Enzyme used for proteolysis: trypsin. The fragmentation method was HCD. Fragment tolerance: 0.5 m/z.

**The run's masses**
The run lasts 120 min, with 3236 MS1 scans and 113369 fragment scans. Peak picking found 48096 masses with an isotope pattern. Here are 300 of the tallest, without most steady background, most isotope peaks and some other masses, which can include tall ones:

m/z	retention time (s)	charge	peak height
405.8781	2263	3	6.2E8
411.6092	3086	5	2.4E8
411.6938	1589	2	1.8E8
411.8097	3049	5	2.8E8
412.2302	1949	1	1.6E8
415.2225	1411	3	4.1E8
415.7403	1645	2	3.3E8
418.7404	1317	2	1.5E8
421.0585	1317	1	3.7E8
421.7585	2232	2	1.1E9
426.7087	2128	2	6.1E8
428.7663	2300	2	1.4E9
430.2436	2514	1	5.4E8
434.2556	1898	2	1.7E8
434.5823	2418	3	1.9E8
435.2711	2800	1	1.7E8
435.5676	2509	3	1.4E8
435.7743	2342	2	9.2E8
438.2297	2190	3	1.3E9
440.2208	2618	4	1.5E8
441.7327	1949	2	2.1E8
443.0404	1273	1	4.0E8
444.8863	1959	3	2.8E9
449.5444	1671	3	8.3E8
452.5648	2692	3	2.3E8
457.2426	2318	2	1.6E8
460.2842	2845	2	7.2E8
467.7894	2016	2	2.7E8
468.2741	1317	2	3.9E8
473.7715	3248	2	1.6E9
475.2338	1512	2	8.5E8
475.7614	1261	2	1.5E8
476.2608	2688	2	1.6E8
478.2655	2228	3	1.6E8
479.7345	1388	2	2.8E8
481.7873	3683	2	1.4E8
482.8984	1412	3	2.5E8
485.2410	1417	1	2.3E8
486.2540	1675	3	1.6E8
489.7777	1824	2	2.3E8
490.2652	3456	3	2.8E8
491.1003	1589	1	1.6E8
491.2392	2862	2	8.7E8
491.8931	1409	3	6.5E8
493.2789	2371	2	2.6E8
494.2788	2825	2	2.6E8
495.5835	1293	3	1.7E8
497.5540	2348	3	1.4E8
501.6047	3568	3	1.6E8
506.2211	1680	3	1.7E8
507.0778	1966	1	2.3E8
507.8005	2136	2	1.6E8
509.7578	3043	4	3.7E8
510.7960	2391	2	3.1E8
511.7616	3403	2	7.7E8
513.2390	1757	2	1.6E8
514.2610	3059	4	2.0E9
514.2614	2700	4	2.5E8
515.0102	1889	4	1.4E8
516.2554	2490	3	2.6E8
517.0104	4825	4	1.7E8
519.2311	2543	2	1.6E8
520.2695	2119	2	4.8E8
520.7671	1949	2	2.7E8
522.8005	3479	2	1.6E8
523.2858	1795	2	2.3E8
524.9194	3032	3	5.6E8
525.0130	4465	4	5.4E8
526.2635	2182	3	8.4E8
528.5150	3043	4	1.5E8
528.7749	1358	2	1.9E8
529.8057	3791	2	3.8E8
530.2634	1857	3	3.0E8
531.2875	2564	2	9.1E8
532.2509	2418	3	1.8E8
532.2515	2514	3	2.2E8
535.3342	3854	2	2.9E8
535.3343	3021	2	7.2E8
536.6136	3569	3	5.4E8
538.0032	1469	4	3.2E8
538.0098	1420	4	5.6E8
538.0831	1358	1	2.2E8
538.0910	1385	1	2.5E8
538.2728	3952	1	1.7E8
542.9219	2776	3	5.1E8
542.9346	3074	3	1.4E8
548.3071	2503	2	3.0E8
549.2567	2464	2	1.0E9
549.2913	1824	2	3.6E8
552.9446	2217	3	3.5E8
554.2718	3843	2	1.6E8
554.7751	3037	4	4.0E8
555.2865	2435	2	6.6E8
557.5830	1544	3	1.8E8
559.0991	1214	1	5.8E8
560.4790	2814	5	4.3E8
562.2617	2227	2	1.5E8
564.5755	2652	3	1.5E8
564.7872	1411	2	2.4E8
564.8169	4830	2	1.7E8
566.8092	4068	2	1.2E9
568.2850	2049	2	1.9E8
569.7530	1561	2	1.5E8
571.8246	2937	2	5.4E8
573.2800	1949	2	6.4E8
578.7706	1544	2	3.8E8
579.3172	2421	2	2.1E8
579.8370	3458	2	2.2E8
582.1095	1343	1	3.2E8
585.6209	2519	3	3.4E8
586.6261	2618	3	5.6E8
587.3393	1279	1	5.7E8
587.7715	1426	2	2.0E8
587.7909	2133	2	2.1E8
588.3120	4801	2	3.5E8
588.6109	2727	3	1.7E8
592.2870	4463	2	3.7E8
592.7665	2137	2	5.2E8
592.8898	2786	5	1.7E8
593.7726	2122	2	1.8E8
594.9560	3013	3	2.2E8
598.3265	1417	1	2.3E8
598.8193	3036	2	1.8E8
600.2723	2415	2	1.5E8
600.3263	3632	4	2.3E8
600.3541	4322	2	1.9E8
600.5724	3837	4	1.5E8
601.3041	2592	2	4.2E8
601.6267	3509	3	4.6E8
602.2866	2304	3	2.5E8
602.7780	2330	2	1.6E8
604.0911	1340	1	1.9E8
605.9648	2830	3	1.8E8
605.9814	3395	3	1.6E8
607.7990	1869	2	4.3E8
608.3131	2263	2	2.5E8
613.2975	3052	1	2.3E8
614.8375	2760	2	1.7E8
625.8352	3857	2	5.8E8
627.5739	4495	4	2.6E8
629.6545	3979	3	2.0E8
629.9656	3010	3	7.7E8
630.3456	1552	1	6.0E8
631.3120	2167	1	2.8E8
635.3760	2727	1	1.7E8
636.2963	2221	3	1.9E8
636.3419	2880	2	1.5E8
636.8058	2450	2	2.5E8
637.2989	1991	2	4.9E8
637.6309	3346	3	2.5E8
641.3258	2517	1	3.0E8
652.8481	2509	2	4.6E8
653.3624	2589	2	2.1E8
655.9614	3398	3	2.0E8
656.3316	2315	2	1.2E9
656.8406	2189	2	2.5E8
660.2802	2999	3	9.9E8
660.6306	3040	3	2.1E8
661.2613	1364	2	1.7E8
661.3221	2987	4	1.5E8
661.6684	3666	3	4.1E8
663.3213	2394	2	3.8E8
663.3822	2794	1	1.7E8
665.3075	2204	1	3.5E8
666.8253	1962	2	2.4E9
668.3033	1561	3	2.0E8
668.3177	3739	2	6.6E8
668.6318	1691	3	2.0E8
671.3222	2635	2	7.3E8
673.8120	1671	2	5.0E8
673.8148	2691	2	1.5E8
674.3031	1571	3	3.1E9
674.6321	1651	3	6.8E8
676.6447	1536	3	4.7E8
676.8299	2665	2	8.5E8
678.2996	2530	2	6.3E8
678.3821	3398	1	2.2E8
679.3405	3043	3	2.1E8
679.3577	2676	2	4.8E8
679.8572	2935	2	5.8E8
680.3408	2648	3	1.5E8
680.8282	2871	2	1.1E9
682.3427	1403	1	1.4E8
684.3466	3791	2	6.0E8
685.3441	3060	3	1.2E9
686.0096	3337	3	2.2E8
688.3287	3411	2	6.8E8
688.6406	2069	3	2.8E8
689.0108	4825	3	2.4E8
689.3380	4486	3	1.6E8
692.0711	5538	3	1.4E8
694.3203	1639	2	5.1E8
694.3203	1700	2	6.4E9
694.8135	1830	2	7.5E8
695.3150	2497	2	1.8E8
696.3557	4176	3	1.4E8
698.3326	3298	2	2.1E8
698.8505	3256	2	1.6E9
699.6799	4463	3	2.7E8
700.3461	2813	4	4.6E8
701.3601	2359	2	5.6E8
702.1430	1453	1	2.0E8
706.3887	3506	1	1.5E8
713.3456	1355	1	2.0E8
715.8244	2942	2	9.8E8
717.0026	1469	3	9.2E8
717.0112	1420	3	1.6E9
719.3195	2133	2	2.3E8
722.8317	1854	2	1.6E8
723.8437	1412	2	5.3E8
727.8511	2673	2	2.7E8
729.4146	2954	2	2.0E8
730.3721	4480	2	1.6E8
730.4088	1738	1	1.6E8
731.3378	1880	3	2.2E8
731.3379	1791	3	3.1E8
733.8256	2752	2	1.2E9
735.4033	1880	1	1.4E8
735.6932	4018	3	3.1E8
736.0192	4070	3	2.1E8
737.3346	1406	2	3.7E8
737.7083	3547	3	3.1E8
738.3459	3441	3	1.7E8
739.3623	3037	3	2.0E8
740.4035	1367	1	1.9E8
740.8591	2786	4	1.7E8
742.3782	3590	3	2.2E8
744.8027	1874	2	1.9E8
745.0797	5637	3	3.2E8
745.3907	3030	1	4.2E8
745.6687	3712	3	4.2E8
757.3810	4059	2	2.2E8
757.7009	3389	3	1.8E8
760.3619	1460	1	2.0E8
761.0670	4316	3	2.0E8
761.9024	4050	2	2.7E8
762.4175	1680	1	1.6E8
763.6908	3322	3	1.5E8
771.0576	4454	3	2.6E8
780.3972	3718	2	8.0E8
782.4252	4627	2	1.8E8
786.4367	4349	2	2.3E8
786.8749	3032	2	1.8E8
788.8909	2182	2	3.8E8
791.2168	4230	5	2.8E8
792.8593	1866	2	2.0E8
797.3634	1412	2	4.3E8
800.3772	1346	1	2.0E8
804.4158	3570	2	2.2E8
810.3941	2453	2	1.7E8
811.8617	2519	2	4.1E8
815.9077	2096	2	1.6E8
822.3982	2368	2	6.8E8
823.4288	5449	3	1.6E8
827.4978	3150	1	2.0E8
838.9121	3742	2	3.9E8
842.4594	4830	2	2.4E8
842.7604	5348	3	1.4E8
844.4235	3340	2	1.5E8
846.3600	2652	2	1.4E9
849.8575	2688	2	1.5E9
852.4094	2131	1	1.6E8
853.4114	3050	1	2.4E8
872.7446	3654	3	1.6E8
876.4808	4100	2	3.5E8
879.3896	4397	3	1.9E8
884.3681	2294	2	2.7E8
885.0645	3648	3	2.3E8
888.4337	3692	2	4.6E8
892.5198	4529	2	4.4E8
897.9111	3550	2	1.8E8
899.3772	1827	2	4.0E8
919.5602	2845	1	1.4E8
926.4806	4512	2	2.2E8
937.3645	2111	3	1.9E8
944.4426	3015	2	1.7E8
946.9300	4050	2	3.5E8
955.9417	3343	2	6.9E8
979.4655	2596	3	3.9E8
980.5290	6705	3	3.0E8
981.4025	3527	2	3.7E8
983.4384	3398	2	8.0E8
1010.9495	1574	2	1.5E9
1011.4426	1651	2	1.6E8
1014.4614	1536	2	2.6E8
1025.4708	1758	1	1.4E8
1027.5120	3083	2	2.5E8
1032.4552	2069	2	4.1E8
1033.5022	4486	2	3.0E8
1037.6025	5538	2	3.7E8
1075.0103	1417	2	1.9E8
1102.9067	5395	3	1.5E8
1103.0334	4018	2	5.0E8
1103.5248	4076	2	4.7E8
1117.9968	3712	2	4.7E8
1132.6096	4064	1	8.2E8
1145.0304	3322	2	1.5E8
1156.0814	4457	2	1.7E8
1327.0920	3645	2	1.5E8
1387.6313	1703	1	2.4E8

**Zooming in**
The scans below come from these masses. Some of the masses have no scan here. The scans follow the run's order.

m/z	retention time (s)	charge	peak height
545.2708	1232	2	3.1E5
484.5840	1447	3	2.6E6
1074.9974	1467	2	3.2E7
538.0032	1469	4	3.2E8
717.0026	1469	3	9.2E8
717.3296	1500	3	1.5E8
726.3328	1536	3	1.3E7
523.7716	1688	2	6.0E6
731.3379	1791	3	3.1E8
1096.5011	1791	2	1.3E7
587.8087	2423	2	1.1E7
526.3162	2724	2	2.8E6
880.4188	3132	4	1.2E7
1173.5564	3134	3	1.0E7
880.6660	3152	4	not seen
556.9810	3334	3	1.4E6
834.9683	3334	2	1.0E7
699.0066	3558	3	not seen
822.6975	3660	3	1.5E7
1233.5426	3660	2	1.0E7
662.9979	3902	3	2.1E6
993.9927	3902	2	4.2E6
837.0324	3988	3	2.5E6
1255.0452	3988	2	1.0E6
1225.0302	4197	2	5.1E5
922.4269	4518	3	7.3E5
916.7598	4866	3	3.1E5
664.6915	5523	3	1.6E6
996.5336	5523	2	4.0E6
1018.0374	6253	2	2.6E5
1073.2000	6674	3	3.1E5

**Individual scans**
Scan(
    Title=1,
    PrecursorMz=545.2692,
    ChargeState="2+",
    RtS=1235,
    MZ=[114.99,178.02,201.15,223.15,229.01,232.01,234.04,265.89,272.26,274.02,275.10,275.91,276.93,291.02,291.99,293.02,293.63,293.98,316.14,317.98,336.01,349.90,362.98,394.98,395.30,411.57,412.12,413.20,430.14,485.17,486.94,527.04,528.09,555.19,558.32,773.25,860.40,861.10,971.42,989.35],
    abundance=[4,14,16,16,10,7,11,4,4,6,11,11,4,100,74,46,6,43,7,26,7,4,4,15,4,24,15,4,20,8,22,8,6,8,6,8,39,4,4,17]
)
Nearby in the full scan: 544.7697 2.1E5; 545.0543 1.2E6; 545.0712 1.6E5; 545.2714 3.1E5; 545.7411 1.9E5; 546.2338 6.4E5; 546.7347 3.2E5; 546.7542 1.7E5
Peptide: VESSQQPGTR selected as M+1 (high, 90%)
Annotated peaks: y4 (430.14), y5 (558.32), y7 (773.25), y8 (860.40), y9 (989.35), b2 (229.01), y4-18 (412.12), y9-18 (971.42), a2 (201.15)

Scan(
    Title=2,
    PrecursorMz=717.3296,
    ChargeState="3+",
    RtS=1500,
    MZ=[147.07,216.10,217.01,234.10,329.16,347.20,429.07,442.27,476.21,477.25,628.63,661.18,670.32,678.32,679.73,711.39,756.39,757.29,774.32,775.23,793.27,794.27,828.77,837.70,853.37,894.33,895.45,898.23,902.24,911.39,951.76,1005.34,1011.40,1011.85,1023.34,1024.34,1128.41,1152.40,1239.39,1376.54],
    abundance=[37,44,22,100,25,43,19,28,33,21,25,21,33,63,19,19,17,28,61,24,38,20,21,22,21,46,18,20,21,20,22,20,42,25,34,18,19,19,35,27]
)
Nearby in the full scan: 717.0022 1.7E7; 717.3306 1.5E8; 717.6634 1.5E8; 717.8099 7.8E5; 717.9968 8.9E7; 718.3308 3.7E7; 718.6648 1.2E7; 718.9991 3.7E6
Peptide: KTSQLTDHSEETN(deam)SDELSK (very high, 98%)
Annotated peaks: y1 (147.07), y2 (234.10), y3 (347.20), y4 (476.21), y6 (678.32), y7 (793.27), y8 (894.33), y9 (1023.34), y10 (1152.40), y11 (1239.39), y12 (1376.54), y15(2+) (853.37), y18(2+) (1011.40), b7 (774.32), b8 (911.39), b11(2+) (628.63), b15(2+) (837.70), b16(2+) (902.24), y2-18 (216.10), y3-18 (329.16), y6-17 (661.18), y9-18 (1005.34), b7-18 (756.39), b7-17 (757.29), b12-18(2+) (670.32), b15-18(2+) (828.77), b12(2+) or y12-18(2+) (679.73), parent-18(3+) (711.39), b7+i (775.23), y7+i (794.27), y8+i (895.45), y9+i (1024.34)

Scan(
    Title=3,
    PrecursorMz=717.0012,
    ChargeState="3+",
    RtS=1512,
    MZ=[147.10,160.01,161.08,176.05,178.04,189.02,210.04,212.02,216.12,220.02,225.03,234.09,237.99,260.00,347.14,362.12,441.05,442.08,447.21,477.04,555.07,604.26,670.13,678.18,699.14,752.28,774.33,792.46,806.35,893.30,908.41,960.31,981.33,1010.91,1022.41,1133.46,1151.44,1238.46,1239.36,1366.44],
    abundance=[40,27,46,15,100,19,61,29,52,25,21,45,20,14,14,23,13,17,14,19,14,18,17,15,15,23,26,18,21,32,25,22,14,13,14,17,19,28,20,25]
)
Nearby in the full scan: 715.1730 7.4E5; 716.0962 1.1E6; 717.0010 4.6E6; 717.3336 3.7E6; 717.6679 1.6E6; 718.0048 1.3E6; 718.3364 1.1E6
Against scan 2, this peptide measures about 0.99 Da lighter. The peaks in common include scan 2's b7, y1, y2, y3, y6 and y18(2+).
Peptide: KTSQLTDHSEETNSDELSK (very high, 99%)
Annotated peaks: y1 (147.10), y2 (234.09), y3 (347.14), y6 (678.18), y7 (792.46), y8 (893.30), y9 (1022.41), y10 (1151.44), y11 (1238.46), y17(2+) (960.31), y18(2+) (1010.91), b7 (774.33), y2-18 (216.12), y10-18 (1133.46), b2-18 (212.02), y11+i (1239.36)

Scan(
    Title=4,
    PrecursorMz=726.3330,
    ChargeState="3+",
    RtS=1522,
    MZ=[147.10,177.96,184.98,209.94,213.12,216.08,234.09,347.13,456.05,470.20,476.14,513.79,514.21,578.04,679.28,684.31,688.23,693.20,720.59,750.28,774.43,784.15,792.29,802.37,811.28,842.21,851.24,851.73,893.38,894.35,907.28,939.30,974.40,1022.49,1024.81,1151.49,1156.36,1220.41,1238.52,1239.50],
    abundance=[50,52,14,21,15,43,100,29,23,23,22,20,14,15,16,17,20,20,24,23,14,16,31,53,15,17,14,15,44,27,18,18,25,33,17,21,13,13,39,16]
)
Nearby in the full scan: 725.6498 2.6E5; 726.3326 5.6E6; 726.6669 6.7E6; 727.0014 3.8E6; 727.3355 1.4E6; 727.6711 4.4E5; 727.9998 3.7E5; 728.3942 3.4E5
Compared with scan 3, this peptide measures about 28.00 Da heavier. The peaks in common include scan 3's y1, y2, y3, y7, y8, y9, y10 and y11. Shifted by that mass, divided by the ion's charge: that scan's b7 to 802.37, y17(2+) to 974.40, y18(2+) to 1024.81.
Peptide: KTS(fo)QLTDHSEETNSDELSK (low, 60%); alternatively KTSQLT(fo)DHSEETNSDELSK (very low, 20%)
Localization is not certain.
Annotated peaks for the leading candidate: y1 (147.10), y2 (234.09), y3 (347.13), y4 (476.14), y7 (792.29), y8 (893.38), y9 (1022.49), y10 (1151.49), y11 (1238.52), y12(2+) (688.23), y17(2+) (974.40), y18(2+) (1024.81), b7 (802.37), b8 (939.30), b8(2+) (470.20), b9(2+) (513.79), b10(2+) (578.04), b12(2+) (693.20), b13(2+) (750.28), b15(2+) (851.73), y2-18 (216.08), y12-18(2+) (679.28), b2-17 (213.12), b12-18(2+) (684.31), y7-18 or a7 (774.43), parent-18(3+) (720.59), y8+i (894.35), y11+i (1239.50)

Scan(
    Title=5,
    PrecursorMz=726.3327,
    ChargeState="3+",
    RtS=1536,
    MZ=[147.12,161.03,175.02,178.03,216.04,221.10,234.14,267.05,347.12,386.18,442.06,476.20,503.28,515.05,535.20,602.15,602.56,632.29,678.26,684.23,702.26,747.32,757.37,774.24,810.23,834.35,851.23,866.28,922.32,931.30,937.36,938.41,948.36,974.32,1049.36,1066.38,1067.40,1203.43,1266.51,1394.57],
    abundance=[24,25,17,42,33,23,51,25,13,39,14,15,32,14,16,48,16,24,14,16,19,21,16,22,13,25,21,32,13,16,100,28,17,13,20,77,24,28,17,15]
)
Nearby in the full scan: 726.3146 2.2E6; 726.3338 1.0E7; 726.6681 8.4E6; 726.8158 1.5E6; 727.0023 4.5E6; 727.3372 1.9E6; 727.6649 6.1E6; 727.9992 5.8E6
Peptide: KTSQLTDHS(fo)EETNSDELSK (low, 45%); alternatively KTSQLTDHSEET(fo)NSDELSK (very low, 35%); alternatively KTSQLTDHSEETNS(fo)DELSK (very low, 5%)
Localization is not certain.
Annotated peaks for the leading candidate: y1 (147.12), y2 (234.14), y3 (347.12), y4 (476.20), y6 (678.26), y11 (1266.51), y12(2+) (702.26), y14(2+) (810.23), y16(2+) (931.30), y17(2+) (974.32), b7 (774.24), b10(3+) (386.18), b15(2+) (851.23), y2-18 (216.04), b7-17 (757.37)

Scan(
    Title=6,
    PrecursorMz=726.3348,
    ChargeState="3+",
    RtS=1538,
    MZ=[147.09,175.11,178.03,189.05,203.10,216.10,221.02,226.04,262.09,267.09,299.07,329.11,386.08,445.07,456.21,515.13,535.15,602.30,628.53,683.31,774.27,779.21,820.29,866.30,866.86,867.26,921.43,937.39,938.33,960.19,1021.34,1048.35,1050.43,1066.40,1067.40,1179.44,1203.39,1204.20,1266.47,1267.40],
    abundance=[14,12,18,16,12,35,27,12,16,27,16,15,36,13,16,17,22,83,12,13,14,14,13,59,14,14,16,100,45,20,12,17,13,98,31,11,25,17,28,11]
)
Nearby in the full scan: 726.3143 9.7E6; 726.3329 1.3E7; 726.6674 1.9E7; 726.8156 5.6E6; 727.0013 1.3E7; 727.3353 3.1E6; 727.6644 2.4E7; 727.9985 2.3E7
Relative to scan 3, this peptide measures about 28.00 Da heavier. Shared peaks include scan 3's b7 and y1. Shifted by that mass: scan 3's y2 to 262.09, y7 to 820.29, y8 to 921.43, y9 to 1050.43, y10 to 1179.44.
Peptide: KTSQLTDHSEETNSDELS(fo)K (moderate, 70%); alternatively KTSQLTDHSEETNS(fo)DELSK (very low, 15%)
Localization is not certain.
Annotated peaks for the leading candidate: y1 (147.09), y2 (262.09), y7 (820.29), y8 (921.43), y9 (1050.43), y10 (1179.44), y11 (1266.47), y15(2+) (866.86), b4 (445.07), b7 (774.27), b8(2+) (456.21), b3-18 (299.07), y11+i (1267.40)

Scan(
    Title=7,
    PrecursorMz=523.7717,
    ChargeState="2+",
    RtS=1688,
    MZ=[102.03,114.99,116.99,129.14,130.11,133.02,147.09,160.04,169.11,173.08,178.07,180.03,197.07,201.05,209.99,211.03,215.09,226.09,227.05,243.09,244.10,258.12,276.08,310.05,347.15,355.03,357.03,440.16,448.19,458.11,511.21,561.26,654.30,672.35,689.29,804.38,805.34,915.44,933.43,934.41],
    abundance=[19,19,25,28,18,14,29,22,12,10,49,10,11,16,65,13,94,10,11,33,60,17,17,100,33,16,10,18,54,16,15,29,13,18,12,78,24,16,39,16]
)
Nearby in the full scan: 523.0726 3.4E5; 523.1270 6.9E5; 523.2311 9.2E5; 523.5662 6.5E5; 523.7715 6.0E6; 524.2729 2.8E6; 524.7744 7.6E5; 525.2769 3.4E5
Peptide: LEDQLTAEK (very high, 99%)
Annotated peaks: y1 (147.09), y2 (276.08), y3 (347.15), y4 (448.19), y5 (561.26), y6 (689.29), y7 (804.38), y8 (933.43), b2 (243.09), y1-18 (129.14), y2-18 (258.12), y8-18 (915.44), b2-17 (226.09), a2 (215.09), y6-17 or a6 (672.35), y7+i (805.34), y8+i (934.41)

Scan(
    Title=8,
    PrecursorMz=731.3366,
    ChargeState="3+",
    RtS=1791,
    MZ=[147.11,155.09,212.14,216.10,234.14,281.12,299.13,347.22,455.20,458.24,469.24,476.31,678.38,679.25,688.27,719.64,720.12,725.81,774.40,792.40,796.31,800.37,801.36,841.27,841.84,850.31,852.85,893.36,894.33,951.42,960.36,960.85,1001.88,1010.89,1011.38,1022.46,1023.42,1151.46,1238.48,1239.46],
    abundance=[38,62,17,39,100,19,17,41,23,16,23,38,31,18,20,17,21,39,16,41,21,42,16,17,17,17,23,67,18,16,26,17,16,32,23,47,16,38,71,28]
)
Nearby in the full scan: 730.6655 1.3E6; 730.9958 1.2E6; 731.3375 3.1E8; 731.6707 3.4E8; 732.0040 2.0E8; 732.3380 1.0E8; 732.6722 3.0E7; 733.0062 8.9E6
Against scan 3, this peptide measures about 43.01 Da heavier. Recurring here: that scan's y6, y7, y8, y9, y10, y11, y17(2+) and y18(2+).
Peptide: (carb)-KTSQLTDHSEETNSDELSK (high, 85%)
Annotated peaks: y1 (147.11), y2 (234.14), y3 (347.22), y4 (476.31), y6 (678.38), y7 (792.40), y8 (893.36), y9 (1022.46), y10 (1151.46), y11 (1238.48), y12(2+) (688.27), y14(2+) (796.31), y15(2+) (852.85), y17(2+) (960.36), y18(2+) (1010.89), y2-18 (216.10), y4-18 (458.24), y7-18 (774.40), y17-18(2+) (951.42), b7-17 (800.37), b15-17(2+) or b15-18(2+) (850.31), y8+i (894.33), y11+i (1239.46)

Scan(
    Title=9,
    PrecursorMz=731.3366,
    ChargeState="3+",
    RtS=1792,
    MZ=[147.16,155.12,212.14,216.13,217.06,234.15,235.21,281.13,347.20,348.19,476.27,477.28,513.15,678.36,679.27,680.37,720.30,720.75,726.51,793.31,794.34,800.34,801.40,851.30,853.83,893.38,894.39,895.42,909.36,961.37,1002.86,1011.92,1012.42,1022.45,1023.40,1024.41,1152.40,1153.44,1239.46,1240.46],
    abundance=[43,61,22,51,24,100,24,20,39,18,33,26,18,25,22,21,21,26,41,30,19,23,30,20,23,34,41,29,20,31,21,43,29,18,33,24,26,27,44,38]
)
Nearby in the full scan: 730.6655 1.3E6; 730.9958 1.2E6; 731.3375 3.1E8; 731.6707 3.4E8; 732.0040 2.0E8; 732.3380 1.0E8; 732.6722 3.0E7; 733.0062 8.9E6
Same precursor as scan 8 and at about the same time. The peaks in common include that scan's y1, y2, y3, y4, y6, y8 and y9.
Peptide: (carb)-KTSQLTDHSEETNSDELSK (moderate, 65%)
Annotated peaks: y1 (147.16), y2 (234.15), y3 (347.20), y4 (476.27), y6 (678.36), y8 (893.38), y9 (1022.45), b14(2+) (801.40), b18(2+) (1023.40), y2-18 (216.13), b7-17 (800.34)

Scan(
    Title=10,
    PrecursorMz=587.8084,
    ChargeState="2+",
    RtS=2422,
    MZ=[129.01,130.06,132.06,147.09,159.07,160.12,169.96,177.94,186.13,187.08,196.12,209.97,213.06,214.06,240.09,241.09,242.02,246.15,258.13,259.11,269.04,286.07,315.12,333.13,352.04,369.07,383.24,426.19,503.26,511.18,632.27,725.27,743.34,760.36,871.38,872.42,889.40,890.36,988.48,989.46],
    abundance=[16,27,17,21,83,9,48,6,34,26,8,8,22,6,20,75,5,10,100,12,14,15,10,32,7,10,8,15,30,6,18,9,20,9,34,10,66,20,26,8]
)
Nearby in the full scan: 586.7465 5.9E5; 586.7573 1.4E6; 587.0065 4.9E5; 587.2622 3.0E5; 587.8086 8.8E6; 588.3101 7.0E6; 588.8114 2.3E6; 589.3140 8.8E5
Peptide: WVEQEGISVK (very high, 99%)
Annotated peaks: y1 (147.09), y2 (246.15), y3 (333.13), y5 (503.26), y6 (632.27), y7 (760.36), y8 (889.40), y9 (988.48), b2 (286.07), y1-18 (129.01), y1-17 (130.06), y3-18 (315.12), y7-17 (743.34), b2-17 (269.04), a2 (258.13), y8+i (890.36), y9+i (989.46)

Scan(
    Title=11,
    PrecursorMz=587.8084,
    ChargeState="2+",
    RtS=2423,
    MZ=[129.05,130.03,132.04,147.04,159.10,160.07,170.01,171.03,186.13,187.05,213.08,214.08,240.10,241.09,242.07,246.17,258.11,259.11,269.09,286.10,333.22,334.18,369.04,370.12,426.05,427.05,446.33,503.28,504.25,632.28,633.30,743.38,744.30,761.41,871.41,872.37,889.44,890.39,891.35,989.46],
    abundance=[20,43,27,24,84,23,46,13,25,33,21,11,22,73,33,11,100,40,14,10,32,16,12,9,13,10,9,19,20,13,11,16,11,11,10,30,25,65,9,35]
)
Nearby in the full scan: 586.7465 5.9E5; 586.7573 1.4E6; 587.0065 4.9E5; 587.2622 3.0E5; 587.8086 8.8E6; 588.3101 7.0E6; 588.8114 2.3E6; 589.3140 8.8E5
Same precursor as scan 10 and at about the same time. The peaks in common include that scan's b2, y1, y2, y3, y5, y6 and y8.
Peptide: WVEQEGISVK (very high, 99%)
Annotated peaks: y1 (147.04), y2 (246.17), y3 (333.22), y4 (446.33), y5 (503.28), y6 (632.28), y8 (889.44), b2 (286.10), y1-18 (129.05), y1-17 (130.03), y7-17 (743.38), y8-18 (871.41), y8-17 (872.37), a2 (258.11)

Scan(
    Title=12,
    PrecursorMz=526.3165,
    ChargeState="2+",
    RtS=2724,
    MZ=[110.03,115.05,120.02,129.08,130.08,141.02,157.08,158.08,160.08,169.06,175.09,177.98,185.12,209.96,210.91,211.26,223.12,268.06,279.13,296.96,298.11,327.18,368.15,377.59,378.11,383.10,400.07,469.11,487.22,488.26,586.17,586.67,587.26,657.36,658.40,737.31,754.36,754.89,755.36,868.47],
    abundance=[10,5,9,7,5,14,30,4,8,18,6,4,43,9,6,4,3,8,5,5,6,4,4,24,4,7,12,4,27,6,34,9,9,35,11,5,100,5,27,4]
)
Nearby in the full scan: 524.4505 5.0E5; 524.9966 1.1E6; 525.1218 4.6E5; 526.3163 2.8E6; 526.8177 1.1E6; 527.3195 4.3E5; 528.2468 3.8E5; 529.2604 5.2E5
Peptide: ALLPAVSPQR (very high, 98%)
Annotated peaks: y1 (175.09), y3 (400.07), y4 (487.22), y5 (586.17), y6 (657.36), y7 (754.36), y7(2+) (377.59), b2 (185.12), b3 (298.11), y3-17 (383.10), y7-17 (737.31), a2 or y1-18 (157.08), y4+i (488.26), y6+i (658.40)

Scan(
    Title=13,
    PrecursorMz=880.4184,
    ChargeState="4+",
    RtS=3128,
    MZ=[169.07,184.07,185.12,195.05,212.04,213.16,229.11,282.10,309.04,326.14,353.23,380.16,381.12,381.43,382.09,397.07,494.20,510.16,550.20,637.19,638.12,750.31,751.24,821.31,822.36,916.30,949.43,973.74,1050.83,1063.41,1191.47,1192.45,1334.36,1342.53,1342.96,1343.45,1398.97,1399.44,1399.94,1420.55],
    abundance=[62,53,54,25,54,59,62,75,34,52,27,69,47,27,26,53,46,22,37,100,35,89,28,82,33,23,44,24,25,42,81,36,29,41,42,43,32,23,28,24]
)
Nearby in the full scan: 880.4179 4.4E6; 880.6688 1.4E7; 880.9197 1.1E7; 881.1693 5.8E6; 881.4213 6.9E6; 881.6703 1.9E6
Peptide: NNPAIVIIGNNGQIHYDHQNDGANQALSSC(cam)QR (high, 90%)
Annotated peaks: y4 (550.20), y5 (637.19), y6 (750.31), y7 (821.31), y8 (949.43), y9 (1063.41), y11 (1191.47), y13 (1420.55), y18(2+) (1050.83), y24(2+) (1342.96), y25(2+) (1398.97), b2 (229.11), b3 (326.14), b4 (397.07), b5 (510.16), b2-17 (212.04), b3-17 (309.04), y17-18(2+) or y17-17(2+) (973.74), y5+i (638.12), y6+i (751.24), y7+i (822.36), y11+i (1192.45)

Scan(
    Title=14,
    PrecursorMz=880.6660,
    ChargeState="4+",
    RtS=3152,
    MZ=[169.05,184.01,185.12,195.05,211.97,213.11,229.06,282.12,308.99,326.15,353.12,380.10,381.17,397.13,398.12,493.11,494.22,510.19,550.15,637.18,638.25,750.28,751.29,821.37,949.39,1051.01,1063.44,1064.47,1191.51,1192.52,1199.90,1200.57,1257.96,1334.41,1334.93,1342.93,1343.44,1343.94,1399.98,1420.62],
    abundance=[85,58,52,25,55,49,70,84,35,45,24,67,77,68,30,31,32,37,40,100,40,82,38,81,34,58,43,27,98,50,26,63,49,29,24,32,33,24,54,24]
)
Relative to scan 13, this peptide measures about 0.99 Da heavier. The peaks in common include scan 13's y5, y6, y7, y8, y9, y11, y13 and y24(2+).
Peptide: NNPAIVIIGNN(deam)GQIHYDHQNDGANQALSSC(cam)QR (moderate, 75%); alternatively NNPAIVIIGN(deam)NGQIHYDHQNDGANQALSSC(cam)QR (very low, 10%); alternatively NNPAIVIIGNNGQ(deam)IHYDHQNDGANQALSSC(cam)QR (very low, 5%)
Localization is not certain.
Annotated peaks for the leading candidate: y4 (550.15), y5 (637.18), y6 (750.28), y7 (821.37), y8 (949.39), y9 (1063.44), y11 (1191.51), y13 (1420.62), y21(2+) (1199.90), y22(2+) (1257.96), y24(2+) (1343.44), y25(2+) (1399.98), b2 (229.06), b3 (326.15), b4 (397.13), b5 (510.19), b2-17 (211.97), b4-17 (380.10), y18(2+) or b19(2+) (1051.01), y24-17(2+) or y24-18(2+) (1334.41), y5+i (638.25), y6+i (751.29), y9+i (1064.47), y11+i (1192.52)

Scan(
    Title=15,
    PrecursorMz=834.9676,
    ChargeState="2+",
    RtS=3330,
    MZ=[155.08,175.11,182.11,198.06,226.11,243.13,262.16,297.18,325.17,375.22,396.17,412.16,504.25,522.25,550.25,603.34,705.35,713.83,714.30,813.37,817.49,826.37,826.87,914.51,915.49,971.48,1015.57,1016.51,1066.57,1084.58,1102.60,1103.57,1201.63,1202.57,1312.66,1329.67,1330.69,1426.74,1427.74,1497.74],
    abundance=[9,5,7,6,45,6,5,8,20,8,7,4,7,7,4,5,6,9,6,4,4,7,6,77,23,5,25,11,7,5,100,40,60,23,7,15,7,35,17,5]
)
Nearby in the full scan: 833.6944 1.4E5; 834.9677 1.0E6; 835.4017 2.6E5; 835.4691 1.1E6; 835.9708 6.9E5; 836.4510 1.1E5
Peptide: (carb)-KAPQVSTPTLVEISR (high, 90%)
Annotated peaks: y1 (175.11), y2 (262.16), y3 (375.22), y4 (504.25), y5 (603.34), y7 (817.49), y8 (914.51), y9 (1015.57), y10 (1102.60), y11 (1201.63), y12 (1329.67), y13 (1426.74), y13(2+) (713.83), y14 (1497.74), b2 (243.13), b10 (1066.57), y10-18 (1084.58), y12-17 (1312.66), b2-17 (226.11), b5-17 (550.25), y8+i (915.49), y9+i (1016.51), y10+i (1103.57), y11+i (1202.57), y12+i (1330.69), y13+i (1427.74)

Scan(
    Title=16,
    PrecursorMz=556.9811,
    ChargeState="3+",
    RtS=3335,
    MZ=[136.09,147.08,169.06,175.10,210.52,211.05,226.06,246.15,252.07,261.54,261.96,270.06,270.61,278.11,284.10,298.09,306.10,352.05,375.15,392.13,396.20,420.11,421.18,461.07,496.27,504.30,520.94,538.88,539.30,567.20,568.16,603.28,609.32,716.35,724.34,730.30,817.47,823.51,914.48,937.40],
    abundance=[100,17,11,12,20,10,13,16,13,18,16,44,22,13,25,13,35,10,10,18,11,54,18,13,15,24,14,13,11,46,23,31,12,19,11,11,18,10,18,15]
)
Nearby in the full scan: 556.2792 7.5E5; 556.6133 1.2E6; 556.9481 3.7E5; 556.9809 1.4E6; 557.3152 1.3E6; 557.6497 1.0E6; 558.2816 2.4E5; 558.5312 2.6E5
The same neutral mass as scan 15, in a different charge state and at about the same time. The peaks in common include scan 15's y1, y2, y3, y4, y5, y7 and y8.
Peptide: (carb)-KAPQVSTPTLVEISR (high, 85%)
Annotated peaks: y1 (175.10), y2 (261.96), y3 (375.15), y4 (504.30), y5 (603.28), y6 (716.35), y7 (817.47), y8 (914.48), b5 (567.20), b5(2+) (284.10), b2-17 (226.06), a5 (539.30), b5+i (568.16)

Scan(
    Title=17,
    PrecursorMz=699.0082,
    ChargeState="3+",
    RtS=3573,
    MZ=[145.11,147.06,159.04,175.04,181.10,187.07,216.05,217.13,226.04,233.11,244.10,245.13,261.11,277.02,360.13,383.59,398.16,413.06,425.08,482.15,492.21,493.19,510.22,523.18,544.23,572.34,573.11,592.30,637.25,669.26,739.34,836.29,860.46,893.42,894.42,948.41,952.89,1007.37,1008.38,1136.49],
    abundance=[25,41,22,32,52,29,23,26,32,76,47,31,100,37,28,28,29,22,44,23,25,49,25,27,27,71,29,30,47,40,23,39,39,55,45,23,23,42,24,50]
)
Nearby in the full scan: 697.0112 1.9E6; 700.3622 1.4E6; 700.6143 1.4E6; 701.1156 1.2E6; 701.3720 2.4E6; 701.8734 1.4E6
Peptide: SSLHFPPLSDEM(ox)VNYVNK selected as M+2 (very high, 98%)
Annotated peaks: y1 (147.06), y2 (261.11), y3 (360.13), y4 (523.18), y5 (637.25), b2 (175.04), b4 (425.08), b5 (572.34), b6 (669.26), b7(2+) (383.59), y2-17 (244.10), b9-18 (948.41), a5 (544.23)

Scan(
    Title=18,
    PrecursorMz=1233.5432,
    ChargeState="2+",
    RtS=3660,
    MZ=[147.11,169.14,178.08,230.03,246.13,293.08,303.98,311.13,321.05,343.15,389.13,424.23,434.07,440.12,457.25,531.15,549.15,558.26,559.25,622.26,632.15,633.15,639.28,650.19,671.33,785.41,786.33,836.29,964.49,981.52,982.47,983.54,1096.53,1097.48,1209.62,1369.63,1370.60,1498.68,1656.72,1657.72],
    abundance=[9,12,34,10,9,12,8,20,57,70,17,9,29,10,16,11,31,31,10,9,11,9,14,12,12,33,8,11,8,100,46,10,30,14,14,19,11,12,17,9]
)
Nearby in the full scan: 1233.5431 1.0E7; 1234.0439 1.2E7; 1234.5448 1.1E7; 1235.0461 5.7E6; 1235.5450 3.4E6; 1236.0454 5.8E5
Peptide: C(cam)C(cam)LDTC(cam)GTEC(cam)LDPVNITNPVK (very high, 99%)
Annotated peaks: y1 (147.11), y2 (246.13), y3 (343.15), y4 (457.25), y5 (558.26), y6 (671.33), y7 (785.41), y9 (981.52), y10 (1096.53), y11 (1209.62), y12 (1369.63), y13 (1498.68), y15 (1656.72), b2 (321.05), b3 (434.07), b4 (549.15), b5 (650.19), y4-17 (440.12), y9-17 (964.49), b2-17 (303.98), b4-18 (531.15), b5-18 (632.15), a2 (293.08), a5 (622.26), y5+i (559.25), y7+i (786.33), y9+i (982.47), y10+i (1097.48), y12+i (1370.60), y15+i (1657.72)

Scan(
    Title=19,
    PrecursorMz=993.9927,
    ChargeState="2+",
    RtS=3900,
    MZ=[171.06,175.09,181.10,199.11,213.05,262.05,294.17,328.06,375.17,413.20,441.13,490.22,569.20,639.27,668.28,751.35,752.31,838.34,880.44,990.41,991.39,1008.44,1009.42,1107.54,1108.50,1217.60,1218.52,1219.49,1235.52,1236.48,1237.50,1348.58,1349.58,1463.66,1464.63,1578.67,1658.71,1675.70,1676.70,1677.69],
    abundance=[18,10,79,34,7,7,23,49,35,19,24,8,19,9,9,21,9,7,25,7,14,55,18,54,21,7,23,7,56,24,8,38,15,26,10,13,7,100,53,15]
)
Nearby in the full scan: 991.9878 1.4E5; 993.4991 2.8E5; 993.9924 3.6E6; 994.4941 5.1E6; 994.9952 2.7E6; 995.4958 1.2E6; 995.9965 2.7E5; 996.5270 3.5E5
Peptide: PTLPDDIQVQENFDLSR (very high, 99%)
Annotated peaks: y1 (175.09), y2 (262.05), y3 (375.17), y4 (490.22), y6 (751.35), y8 (1008.44), y9 (1107.54), y10 (1235.52), y11 (1348.58), y12 (1463.66), y13 (1578.67), y14 (1675.70), y14(2+) (838.34), b2 (199.11), b6 (639.27), b7 (752.31), y8-18 (990.41), y8-17 (991.39), y10-18 (1217.60), y14-17 (1658.71), b2-18 (181.10), b3-18 (294.17), a2 (171.06), b8 or y7 (880.44), y10-17 or b11-18 (1218.52), y8+i (1009.42), y9+i (1108.50), y11+i (1349.58), y12+i (1464.63), y14+i (1676.70)

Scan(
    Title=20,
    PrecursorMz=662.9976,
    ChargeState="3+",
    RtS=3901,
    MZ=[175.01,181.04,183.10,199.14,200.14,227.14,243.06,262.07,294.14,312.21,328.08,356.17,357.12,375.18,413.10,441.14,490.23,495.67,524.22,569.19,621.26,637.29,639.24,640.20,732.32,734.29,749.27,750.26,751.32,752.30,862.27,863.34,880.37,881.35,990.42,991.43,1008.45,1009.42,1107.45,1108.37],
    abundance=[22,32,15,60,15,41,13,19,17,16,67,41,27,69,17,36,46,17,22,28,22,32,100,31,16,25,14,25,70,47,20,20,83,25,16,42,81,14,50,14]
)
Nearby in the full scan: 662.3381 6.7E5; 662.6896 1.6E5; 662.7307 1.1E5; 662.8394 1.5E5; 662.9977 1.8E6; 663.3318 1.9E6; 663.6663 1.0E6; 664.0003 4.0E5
The same neutral mass as scan 19, in a different charge state and at about the same time. Recurring here: scan 19's b6, y1, y2, y3, y4, y6, y8 and y9.
Peptide: PTLPDDIQVQENFDLSR (very high, 99%)
Annotated peaks: y1 (175.01), y2 (262.07), y3 (375.18), y4 (490.23), y5 (637.29), y6 (751.32), y7 (880.37), y8 (1008.45), y9 (1107.45), y12(2+) (732.32), b2 (199.14), b3 (312.21), b5 (524.22), b6 (639.24), b8(2+) (441.14), b13(2+) (749.27), y8-18 (990.42), y8-18(2+) (495.67), b2-18 (181.04), b3-18 (294.14), b6-18 (621.26), b7-18 or y6-17 (734.29), b6+i (640.20), y7+i (881.35), y8+i (1009.42), y9+i (1108.37)

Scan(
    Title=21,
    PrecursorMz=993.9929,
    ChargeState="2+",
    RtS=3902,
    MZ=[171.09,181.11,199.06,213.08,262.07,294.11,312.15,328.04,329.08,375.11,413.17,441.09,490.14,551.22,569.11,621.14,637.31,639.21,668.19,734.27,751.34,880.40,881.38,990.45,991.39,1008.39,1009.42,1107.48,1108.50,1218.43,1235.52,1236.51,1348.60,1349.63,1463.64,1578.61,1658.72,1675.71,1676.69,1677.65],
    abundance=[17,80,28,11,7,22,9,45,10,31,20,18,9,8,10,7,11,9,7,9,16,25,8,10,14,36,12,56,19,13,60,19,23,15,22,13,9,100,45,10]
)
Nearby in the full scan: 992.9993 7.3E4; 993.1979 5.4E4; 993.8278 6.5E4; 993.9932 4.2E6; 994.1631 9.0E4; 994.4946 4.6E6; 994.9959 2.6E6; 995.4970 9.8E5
Same neutral mass as scan 20, at another charge and at about the same time. Recurring here: scan 20's b6, y2, y3, y4, y5, y6, y8 and y9.
Peptide: PTLPDDIQVQENFDLSR (very high, 99%)
Annotated peaks: y2 (262.07), y3 (375.11), y4 (490.14), y5 (637.31), y6 (751.34), y8 (1008.39), y9 (1107.48), y10 (1235.52), y11 (1348.60), y12 (1463.64), y13 (1578.61), y14 (1675.71), b2 (199.06), b3 (312.15), b6 (639.21), y8-18 (990.45), y8-17 (991.39), y14-17 (1658.72), b2-18 (181.11), b3-18 (294.11), b6-18 (621.14), a2 (171.09), b7-18 or y6-17 (734.27), b8 or y7 (880.40), b11-18 or y10-17 (1218.43), y8+i (1009.42), y9+i (1108.50), y11+i (1349.63), y14+i (1676.69)

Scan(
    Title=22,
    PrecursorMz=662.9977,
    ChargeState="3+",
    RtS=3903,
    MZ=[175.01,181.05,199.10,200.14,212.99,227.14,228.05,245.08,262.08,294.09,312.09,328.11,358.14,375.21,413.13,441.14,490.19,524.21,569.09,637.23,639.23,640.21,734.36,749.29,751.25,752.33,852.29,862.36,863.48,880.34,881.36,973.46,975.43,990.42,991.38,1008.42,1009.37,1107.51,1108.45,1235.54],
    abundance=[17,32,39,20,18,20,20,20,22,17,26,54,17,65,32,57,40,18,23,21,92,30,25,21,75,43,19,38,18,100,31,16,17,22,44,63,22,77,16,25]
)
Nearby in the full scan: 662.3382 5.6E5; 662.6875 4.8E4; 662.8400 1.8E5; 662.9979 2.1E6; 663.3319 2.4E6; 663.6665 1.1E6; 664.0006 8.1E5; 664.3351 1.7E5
Same neutral mass as scan 21, in a different charge state and at about the same time. Shared peaks include scan 21's b6, y2, y3, y4, y5, y6, y8 and y10.
Peptide: PTLPDDIQVQENFDLSR (very high, 99%)
Annotated peaks: y1 (175.01), y2 (262.08), y3 (375.21), y4 (490.19), y5 (637.23), y6 (751.25), y8 (1008.42), y10 (1235.54), b2 (199.10), b3 (312.09), b5 (524.21), b6 (639.23), b8(2+) (441.14), b13(2+) (749.29), y2-17 (245.08), y3-17 (358.14), y8-18 (990.42), b2-18 (181.05), b3-18 (294.09), b7-18 or y6-17 (734.36), y7-18 or b8-18 (862.36), y7 or b8 (880.34), y9 or b10 (1107.51), b6+i (640.21), y8+i (1009.37)

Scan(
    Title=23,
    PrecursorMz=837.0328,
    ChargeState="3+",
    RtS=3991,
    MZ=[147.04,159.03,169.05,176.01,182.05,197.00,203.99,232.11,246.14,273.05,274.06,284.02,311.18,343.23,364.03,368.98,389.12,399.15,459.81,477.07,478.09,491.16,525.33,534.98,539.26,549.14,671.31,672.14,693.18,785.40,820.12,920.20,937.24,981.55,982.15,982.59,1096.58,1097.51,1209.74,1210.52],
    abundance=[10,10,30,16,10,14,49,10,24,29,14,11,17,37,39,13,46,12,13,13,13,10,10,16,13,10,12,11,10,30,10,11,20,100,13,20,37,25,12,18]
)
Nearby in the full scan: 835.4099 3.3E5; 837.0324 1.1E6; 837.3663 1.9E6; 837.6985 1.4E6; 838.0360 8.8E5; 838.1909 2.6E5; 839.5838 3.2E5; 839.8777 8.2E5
Compared with scan 18, this peptide measures about 43.00 Da heavier. The peaks in common include that scan's y1, y2, y3, y6, y7, y9, y10 and y11. Moved by the same mass: scan 18's b2 to 364.03, b3 to 477.07, b5 to 693.18.
Peptide: (carb)-C(cam)C(cam)LDTC(cam)GTEC(cam)LDPVNITNPVK (high, 90%)
Annotated peaks: y1 (147.04), y2 (246.14), y3 (343.23), y6 (671.31), y7 (785.40), y9 (981.55), y9(2+) (491.16), y10 (1096.58), y10(2+) (549.14), y11 (1209.74), b1 (203.99), b2 (364.03), b3 (477.07), b5 (693.18), b15(2+) (920.20), y15-18(2+) (820.12), a1 (176.01), y10+i (1097.51)

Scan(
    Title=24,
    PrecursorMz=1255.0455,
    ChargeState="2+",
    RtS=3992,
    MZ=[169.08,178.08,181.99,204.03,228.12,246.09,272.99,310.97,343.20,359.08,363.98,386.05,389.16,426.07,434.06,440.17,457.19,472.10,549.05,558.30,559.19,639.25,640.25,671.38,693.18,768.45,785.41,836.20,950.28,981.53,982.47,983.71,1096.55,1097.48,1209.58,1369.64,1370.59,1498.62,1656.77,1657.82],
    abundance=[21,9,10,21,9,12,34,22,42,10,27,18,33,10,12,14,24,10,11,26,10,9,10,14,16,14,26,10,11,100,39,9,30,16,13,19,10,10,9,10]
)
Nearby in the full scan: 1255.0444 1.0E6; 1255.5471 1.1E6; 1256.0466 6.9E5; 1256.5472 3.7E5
The same neutral mass as scan 23, in a different charge state and at about the same time. Recurring here: that scan's y2, y3, y6, y7, y9, y10, y10(2+) and y11.
Peptide: (carb)-C(cam)C(cam)LDTC(cam)GTEC(cam)LDPVNITNPVK (high, 85%)
Annotated peaks: y2 (246.09), y3 (343.20), y4 (457.19), y5 (558.30), y6 (671.38), y7 (785.41), y9 (981.53), y10 (1096.55), y10(2+) (549.05), y11 (1209.58), y12 (1369.64), y13 (1498.62), y15 (1656.77), b1 (204.03), b2 (363.98), b5 (693.18), y2-18 (228.12), y4-17 (440.17), y7-17 (768.45), b6-17 (836.20), y5+i (559.19), y9+i (982.47), y10+i (1097.48), y12+i (1370.59), y15+i (1657.82)

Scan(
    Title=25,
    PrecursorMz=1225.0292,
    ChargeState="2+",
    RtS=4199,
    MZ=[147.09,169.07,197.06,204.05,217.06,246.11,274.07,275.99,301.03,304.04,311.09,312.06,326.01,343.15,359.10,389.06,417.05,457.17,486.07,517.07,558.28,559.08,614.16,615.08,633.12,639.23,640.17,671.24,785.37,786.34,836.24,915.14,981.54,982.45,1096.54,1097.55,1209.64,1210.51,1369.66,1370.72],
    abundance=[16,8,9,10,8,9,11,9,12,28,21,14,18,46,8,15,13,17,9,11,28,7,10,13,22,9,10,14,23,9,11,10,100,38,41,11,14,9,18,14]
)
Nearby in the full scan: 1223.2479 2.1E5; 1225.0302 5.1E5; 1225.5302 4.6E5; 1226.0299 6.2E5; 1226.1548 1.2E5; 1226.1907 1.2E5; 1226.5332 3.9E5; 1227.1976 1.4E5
Compared with scan 18, this peptide measures about 17.03 Da lighter. Recurring here: scan 18's y4, y5, y6, y7, y9, y10, y11 and y12. Moved by the same mass: scan 18's b2 to 304.04, b3 to 417.05, b5 to 633.12.
Peptide: C(pyrocam)C(cam)LDTC(cam)GTEC(cam)LDPVNITNPVK (high, 90%)
Annotated peaks: y1 (147.09), y2 (246.11), y3 (343.15), y4 (457.17), y5 (558.28), y6 (671.24), y7 (785.37), y9 (981.54), y10 (1096.54), y11 (1209.64), y12 (1369.66), b2 (304.04), b3 (417.05), b5 (633.12), b5-18 (615.08), a2 (275.99), a3 (389.06), y7+i (786.34), y9+i (982.45), y10+i (1097.55), y11+i (1210.51), y12+i (1370.72)

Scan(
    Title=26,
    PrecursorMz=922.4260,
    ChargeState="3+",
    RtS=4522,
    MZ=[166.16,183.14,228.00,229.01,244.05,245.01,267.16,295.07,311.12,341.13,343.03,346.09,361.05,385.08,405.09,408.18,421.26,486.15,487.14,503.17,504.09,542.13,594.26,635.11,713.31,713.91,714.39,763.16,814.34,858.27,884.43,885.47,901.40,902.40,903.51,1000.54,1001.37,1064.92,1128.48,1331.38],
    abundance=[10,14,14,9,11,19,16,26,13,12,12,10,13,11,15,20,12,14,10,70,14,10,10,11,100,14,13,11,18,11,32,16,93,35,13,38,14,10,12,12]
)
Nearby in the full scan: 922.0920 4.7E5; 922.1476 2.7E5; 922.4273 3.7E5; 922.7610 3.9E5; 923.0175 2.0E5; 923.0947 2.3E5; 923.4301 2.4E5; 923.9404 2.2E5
Peptide: FFLC(cam)SLYAPM(ox)C(cam)TEQVSTPIPAC(cam)R selected as M+1 (high, 85%)
Annotated peaks: y4 (503.17), y6 (713.31), y7 (814.34), y8 (901.40), y9 (1000.54), y10 (1128.48), b2 (295.07), b3 (408.18), y4-17 (486.15), y8-17 (884.43), a2 (267.16), y4+i (504.09), y8-17+i (885.47), y8+i (902.40), y9+i (1001.37)

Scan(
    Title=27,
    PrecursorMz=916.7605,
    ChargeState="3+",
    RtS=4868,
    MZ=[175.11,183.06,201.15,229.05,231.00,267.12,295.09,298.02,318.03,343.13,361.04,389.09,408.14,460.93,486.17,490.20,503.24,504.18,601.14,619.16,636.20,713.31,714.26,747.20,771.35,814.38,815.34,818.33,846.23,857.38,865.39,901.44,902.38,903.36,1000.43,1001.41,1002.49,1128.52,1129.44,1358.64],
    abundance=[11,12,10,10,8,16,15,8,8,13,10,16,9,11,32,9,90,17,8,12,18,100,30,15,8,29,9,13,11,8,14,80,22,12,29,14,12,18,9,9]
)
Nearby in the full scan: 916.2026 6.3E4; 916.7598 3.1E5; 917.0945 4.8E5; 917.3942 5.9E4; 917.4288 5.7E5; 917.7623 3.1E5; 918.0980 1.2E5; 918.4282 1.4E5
Peptide: FFLC(cam)SLYAPMC(cam)TEQVSTPIPAC(cam)R (very high, 99%)
Annotated peaks: y1 (175.11), y4 (503.24), y6 (713.31), y7 (814.38), y8 (901.44), y9 (1000.43), y10 (1128.52), y12 (1358.64), b2 (295.09), b3 (408.14), y2-17 (318.03), y3-17 (389.09), y4-17 (486.17), a2 (267.12), y4+i (504.18), y6+i (714.26), y7+i (815.34), y8+i (902.38), y9+i (1001.41), y10+i (1129.44)

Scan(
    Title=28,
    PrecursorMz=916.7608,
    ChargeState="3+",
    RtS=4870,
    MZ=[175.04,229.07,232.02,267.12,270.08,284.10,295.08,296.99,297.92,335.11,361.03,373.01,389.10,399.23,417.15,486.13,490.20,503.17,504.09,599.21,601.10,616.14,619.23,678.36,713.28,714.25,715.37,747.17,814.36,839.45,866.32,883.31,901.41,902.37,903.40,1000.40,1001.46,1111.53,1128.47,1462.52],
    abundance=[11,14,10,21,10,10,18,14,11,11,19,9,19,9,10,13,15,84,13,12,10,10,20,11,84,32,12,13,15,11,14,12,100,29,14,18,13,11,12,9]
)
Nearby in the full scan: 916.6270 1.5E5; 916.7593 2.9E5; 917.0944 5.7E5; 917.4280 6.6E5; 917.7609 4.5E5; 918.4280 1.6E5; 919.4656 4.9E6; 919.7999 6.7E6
Same precursor as scan 27 and at about the same time. The peaks in common include scan 27's b2, y1, y4, y6, y7, y8, y9 and y10.
Peptide: FFLC(cam)SLYAPMC(cam)TEQVSTPIPAC(cam)R (high, 90%)
Annotated peaks: y1 (175.04), y2 (335.11), y4 (503.17), y5 (616.14), y6 (713.28), y7 (814.36), y8 (901.41), y9 (1000.40), y10 (1128.47), b2 (295.08), y3-17 (389.10), y4-17 (486.13), y5-17 (599.21), y8-18 (883.31), y10-17 (1111.53), a2 (267.12), b14-18(2+) or b14-17(2+) (866.32), y4+i (504.09), y6+i (714.25), y8+i (902.37), y9+i (1001.46)

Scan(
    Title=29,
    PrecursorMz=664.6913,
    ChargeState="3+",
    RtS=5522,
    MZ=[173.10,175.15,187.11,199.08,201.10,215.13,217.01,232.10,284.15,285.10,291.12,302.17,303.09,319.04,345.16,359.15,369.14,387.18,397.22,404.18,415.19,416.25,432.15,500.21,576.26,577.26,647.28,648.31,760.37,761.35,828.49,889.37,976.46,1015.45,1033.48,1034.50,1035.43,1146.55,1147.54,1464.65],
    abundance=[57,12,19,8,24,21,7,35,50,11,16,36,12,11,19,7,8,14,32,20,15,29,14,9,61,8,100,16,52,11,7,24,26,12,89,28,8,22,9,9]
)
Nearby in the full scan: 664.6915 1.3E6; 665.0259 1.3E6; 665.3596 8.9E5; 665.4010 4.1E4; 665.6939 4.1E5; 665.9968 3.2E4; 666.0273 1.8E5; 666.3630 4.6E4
Peptide: SITIIGGGFLGSELAC(cam)ALGR (very high, 99%)
Annotated peaks: y1 (175.15), y2 (232.10), y3 (345.16), y4 (416.25), y5 (576.26), y6 (647.28), y7 (760.37), y8 (889.37), y9 (976.46), y10 (1033.48), y11 (1146.55), y15 (1464.65), b2 (201.10), b3 (302.17), b4 (415.19), y2-17 (215.13), y10-18 (1015.45), b3-18 (284.15), b4-18 (397.22), b9-18 (828.49), a2 (173.10), a4 (387.18), y5+i (577.26), y6+i (648.31), y7+i (761.35), y10+i (1034.50), y11+i (1147.54)

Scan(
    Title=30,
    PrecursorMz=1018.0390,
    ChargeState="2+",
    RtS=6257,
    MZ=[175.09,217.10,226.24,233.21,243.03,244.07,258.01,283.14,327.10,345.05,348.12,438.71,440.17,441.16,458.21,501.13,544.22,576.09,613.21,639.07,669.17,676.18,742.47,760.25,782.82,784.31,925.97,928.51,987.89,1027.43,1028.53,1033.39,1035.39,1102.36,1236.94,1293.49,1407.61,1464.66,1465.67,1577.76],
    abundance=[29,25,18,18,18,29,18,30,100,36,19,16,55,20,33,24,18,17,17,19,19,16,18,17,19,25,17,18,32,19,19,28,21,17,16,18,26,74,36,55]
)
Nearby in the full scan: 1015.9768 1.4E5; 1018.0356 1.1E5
Relative to scan 29, the neutral mass is about 43.01 Da heavier. Shared peaks include scan 29's y1, y5, y7, y10 and y15. Moved by the same mass: that scan's b2 to 244.07, b4 to 458.21.
Peptide: (carb)-SITIIGGGFLGSELAC(cam)ALGR (moderate, 75%); alternatively (carb)-SITIIGGGFLGSELAC(cam)LAGR (very low, 10%)
These differ by one swap of neighbours.
Annotated peaks for the leading candidate: y1 (175.09), y5 (576.09), y7 (760.25), y10 (1033.39), y12 (1293.49), y14 (1407.61), y15 (1464.66), y16 (1577.76), b2 (244.07), b4 (458.21), b8 (742.47), b4-18 (440.17), b3-18 or y3-18 (327.10), b3 or y3 (345.05), b4-18+i (441.16), y15+i (1465.67)

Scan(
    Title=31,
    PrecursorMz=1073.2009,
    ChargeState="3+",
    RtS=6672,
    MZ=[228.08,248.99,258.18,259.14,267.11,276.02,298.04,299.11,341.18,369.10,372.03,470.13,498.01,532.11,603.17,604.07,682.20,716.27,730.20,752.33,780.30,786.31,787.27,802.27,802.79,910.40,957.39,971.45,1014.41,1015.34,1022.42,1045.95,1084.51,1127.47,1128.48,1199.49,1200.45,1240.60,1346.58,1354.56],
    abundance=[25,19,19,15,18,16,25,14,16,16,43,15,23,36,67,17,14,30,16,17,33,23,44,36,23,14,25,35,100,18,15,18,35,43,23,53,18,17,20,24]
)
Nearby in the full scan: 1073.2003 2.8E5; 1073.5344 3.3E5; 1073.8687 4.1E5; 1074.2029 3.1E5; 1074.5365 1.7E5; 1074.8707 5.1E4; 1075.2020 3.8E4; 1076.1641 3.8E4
Peptide: KLDLNSDGQLDFQEFLNLIGGLAIAC(cam)HES (very high, 99%)
Annotated peaks: y3 (372.03), y4 (532.11), y5 (603.17), y6 (716.27), y7 (787.27), y9 (957.39), y10 (1014.41), y11 (1127.47), y12 (1240.60), y13 (1354.56), b4 (470.13), b7 (786.31), b9 (971.45), b10 (1084.51), b11 (1199.49), b12 (1346.58), b14(2+) (802.27), b18(2+) (1045.95), y5+i (604.07), y10+i (1015.34), y11+i (1128.48), b11+i (1200.45)

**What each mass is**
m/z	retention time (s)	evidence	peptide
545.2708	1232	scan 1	VESSQQPGTR selected as M+1
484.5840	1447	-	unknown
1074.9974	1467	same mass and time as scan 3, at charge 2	KTSQLTDHSEETNSDELSK
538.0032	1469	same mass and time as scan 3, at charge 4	KTSQLTDHSEETNSDELSK
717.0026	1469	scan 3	KTSQLTDHSEETNSDELSK
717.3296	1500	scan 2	KTSQLTDHSEETN(deam)SDELSK
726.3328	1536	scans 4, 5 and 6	KTSQLTDHSEETNSDELS(fo)K (site uncertain)
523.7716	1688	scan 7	LEDQLTAEK
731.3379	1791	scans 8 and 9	(carb)-KTSQLTDHSEETNSDELSK
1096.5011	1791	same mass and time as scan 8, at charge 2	(carb)-KTSQLTDHSEETNSDELSK
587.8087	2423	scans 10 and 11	WVEQEGISVK
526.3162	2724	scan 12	ALLPAVSPQR
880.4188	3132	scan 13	NNPAIVIIGNNGQIHYDHQNDGANQALSSC(cam)QR
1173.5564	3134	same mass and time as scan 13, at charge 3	NNPAIVIIGNNGQIHYDHQNDGANQALSSC(cam)QR
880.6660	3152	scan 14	NNPAIVIIGNN(deam)GQIHYDHQNDGANQALSSC(cam)QR (site uncertain)
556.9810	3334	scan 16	(carb)-KAPQVSTPTLVEISR
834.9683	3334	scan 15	(carb)-KAPQVSTPTLVEISR
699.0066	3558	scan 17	SSLHFPPLSDEM(ox)VNYVNK selected as M+2
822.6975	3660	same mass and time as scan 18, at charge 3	C(cam)C(cam)LDTC(cam)GTEC(cam)LDPVNITNPVK
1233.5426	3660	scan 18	C(cam)C(cam)LDTC(cam)GTEC(cam)LDPVNITNPVK
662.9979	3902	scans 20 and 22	PTLPDDIQVQENFDLSR
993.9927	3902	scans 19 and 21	PTLPDDIQVQENFDLSR
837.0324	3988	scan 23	(carb)-C(cam)C(cam)LDTC(cam)GTEC(cam)LDPVNITNPVK
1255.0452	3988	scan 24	(carb)-C(cam)C(cam)LDTC(cam)GTEC(cam)LDPVNITNPVK
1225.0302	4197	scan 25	C(pyrocam)C(cam)LDTC(cam)GTEC(cam)LDPVNITNPVK
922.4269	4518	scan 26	FFLC(cam)SLYAPM(ox)C(cam)TEQVSTPIPAC(cam)R selected as M+1
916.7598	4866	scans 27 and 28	FFLC(cam)SLYAPMC(cam)TEQVSTPIPAC(cam)R
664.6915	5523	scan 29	SITIIGGGFLGSELAC(cam)ALGR
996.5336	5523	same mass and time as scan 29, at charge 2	SITIIGGGFLGSELAC(cam)ALGR
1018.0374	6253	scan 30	(carb)-SITIIGGGFLGSELAC(cam)ALGR (uncertain)
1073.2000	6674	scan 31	KLDLNSDGQLDFQEFLNLIGGLAIAC(cam)HES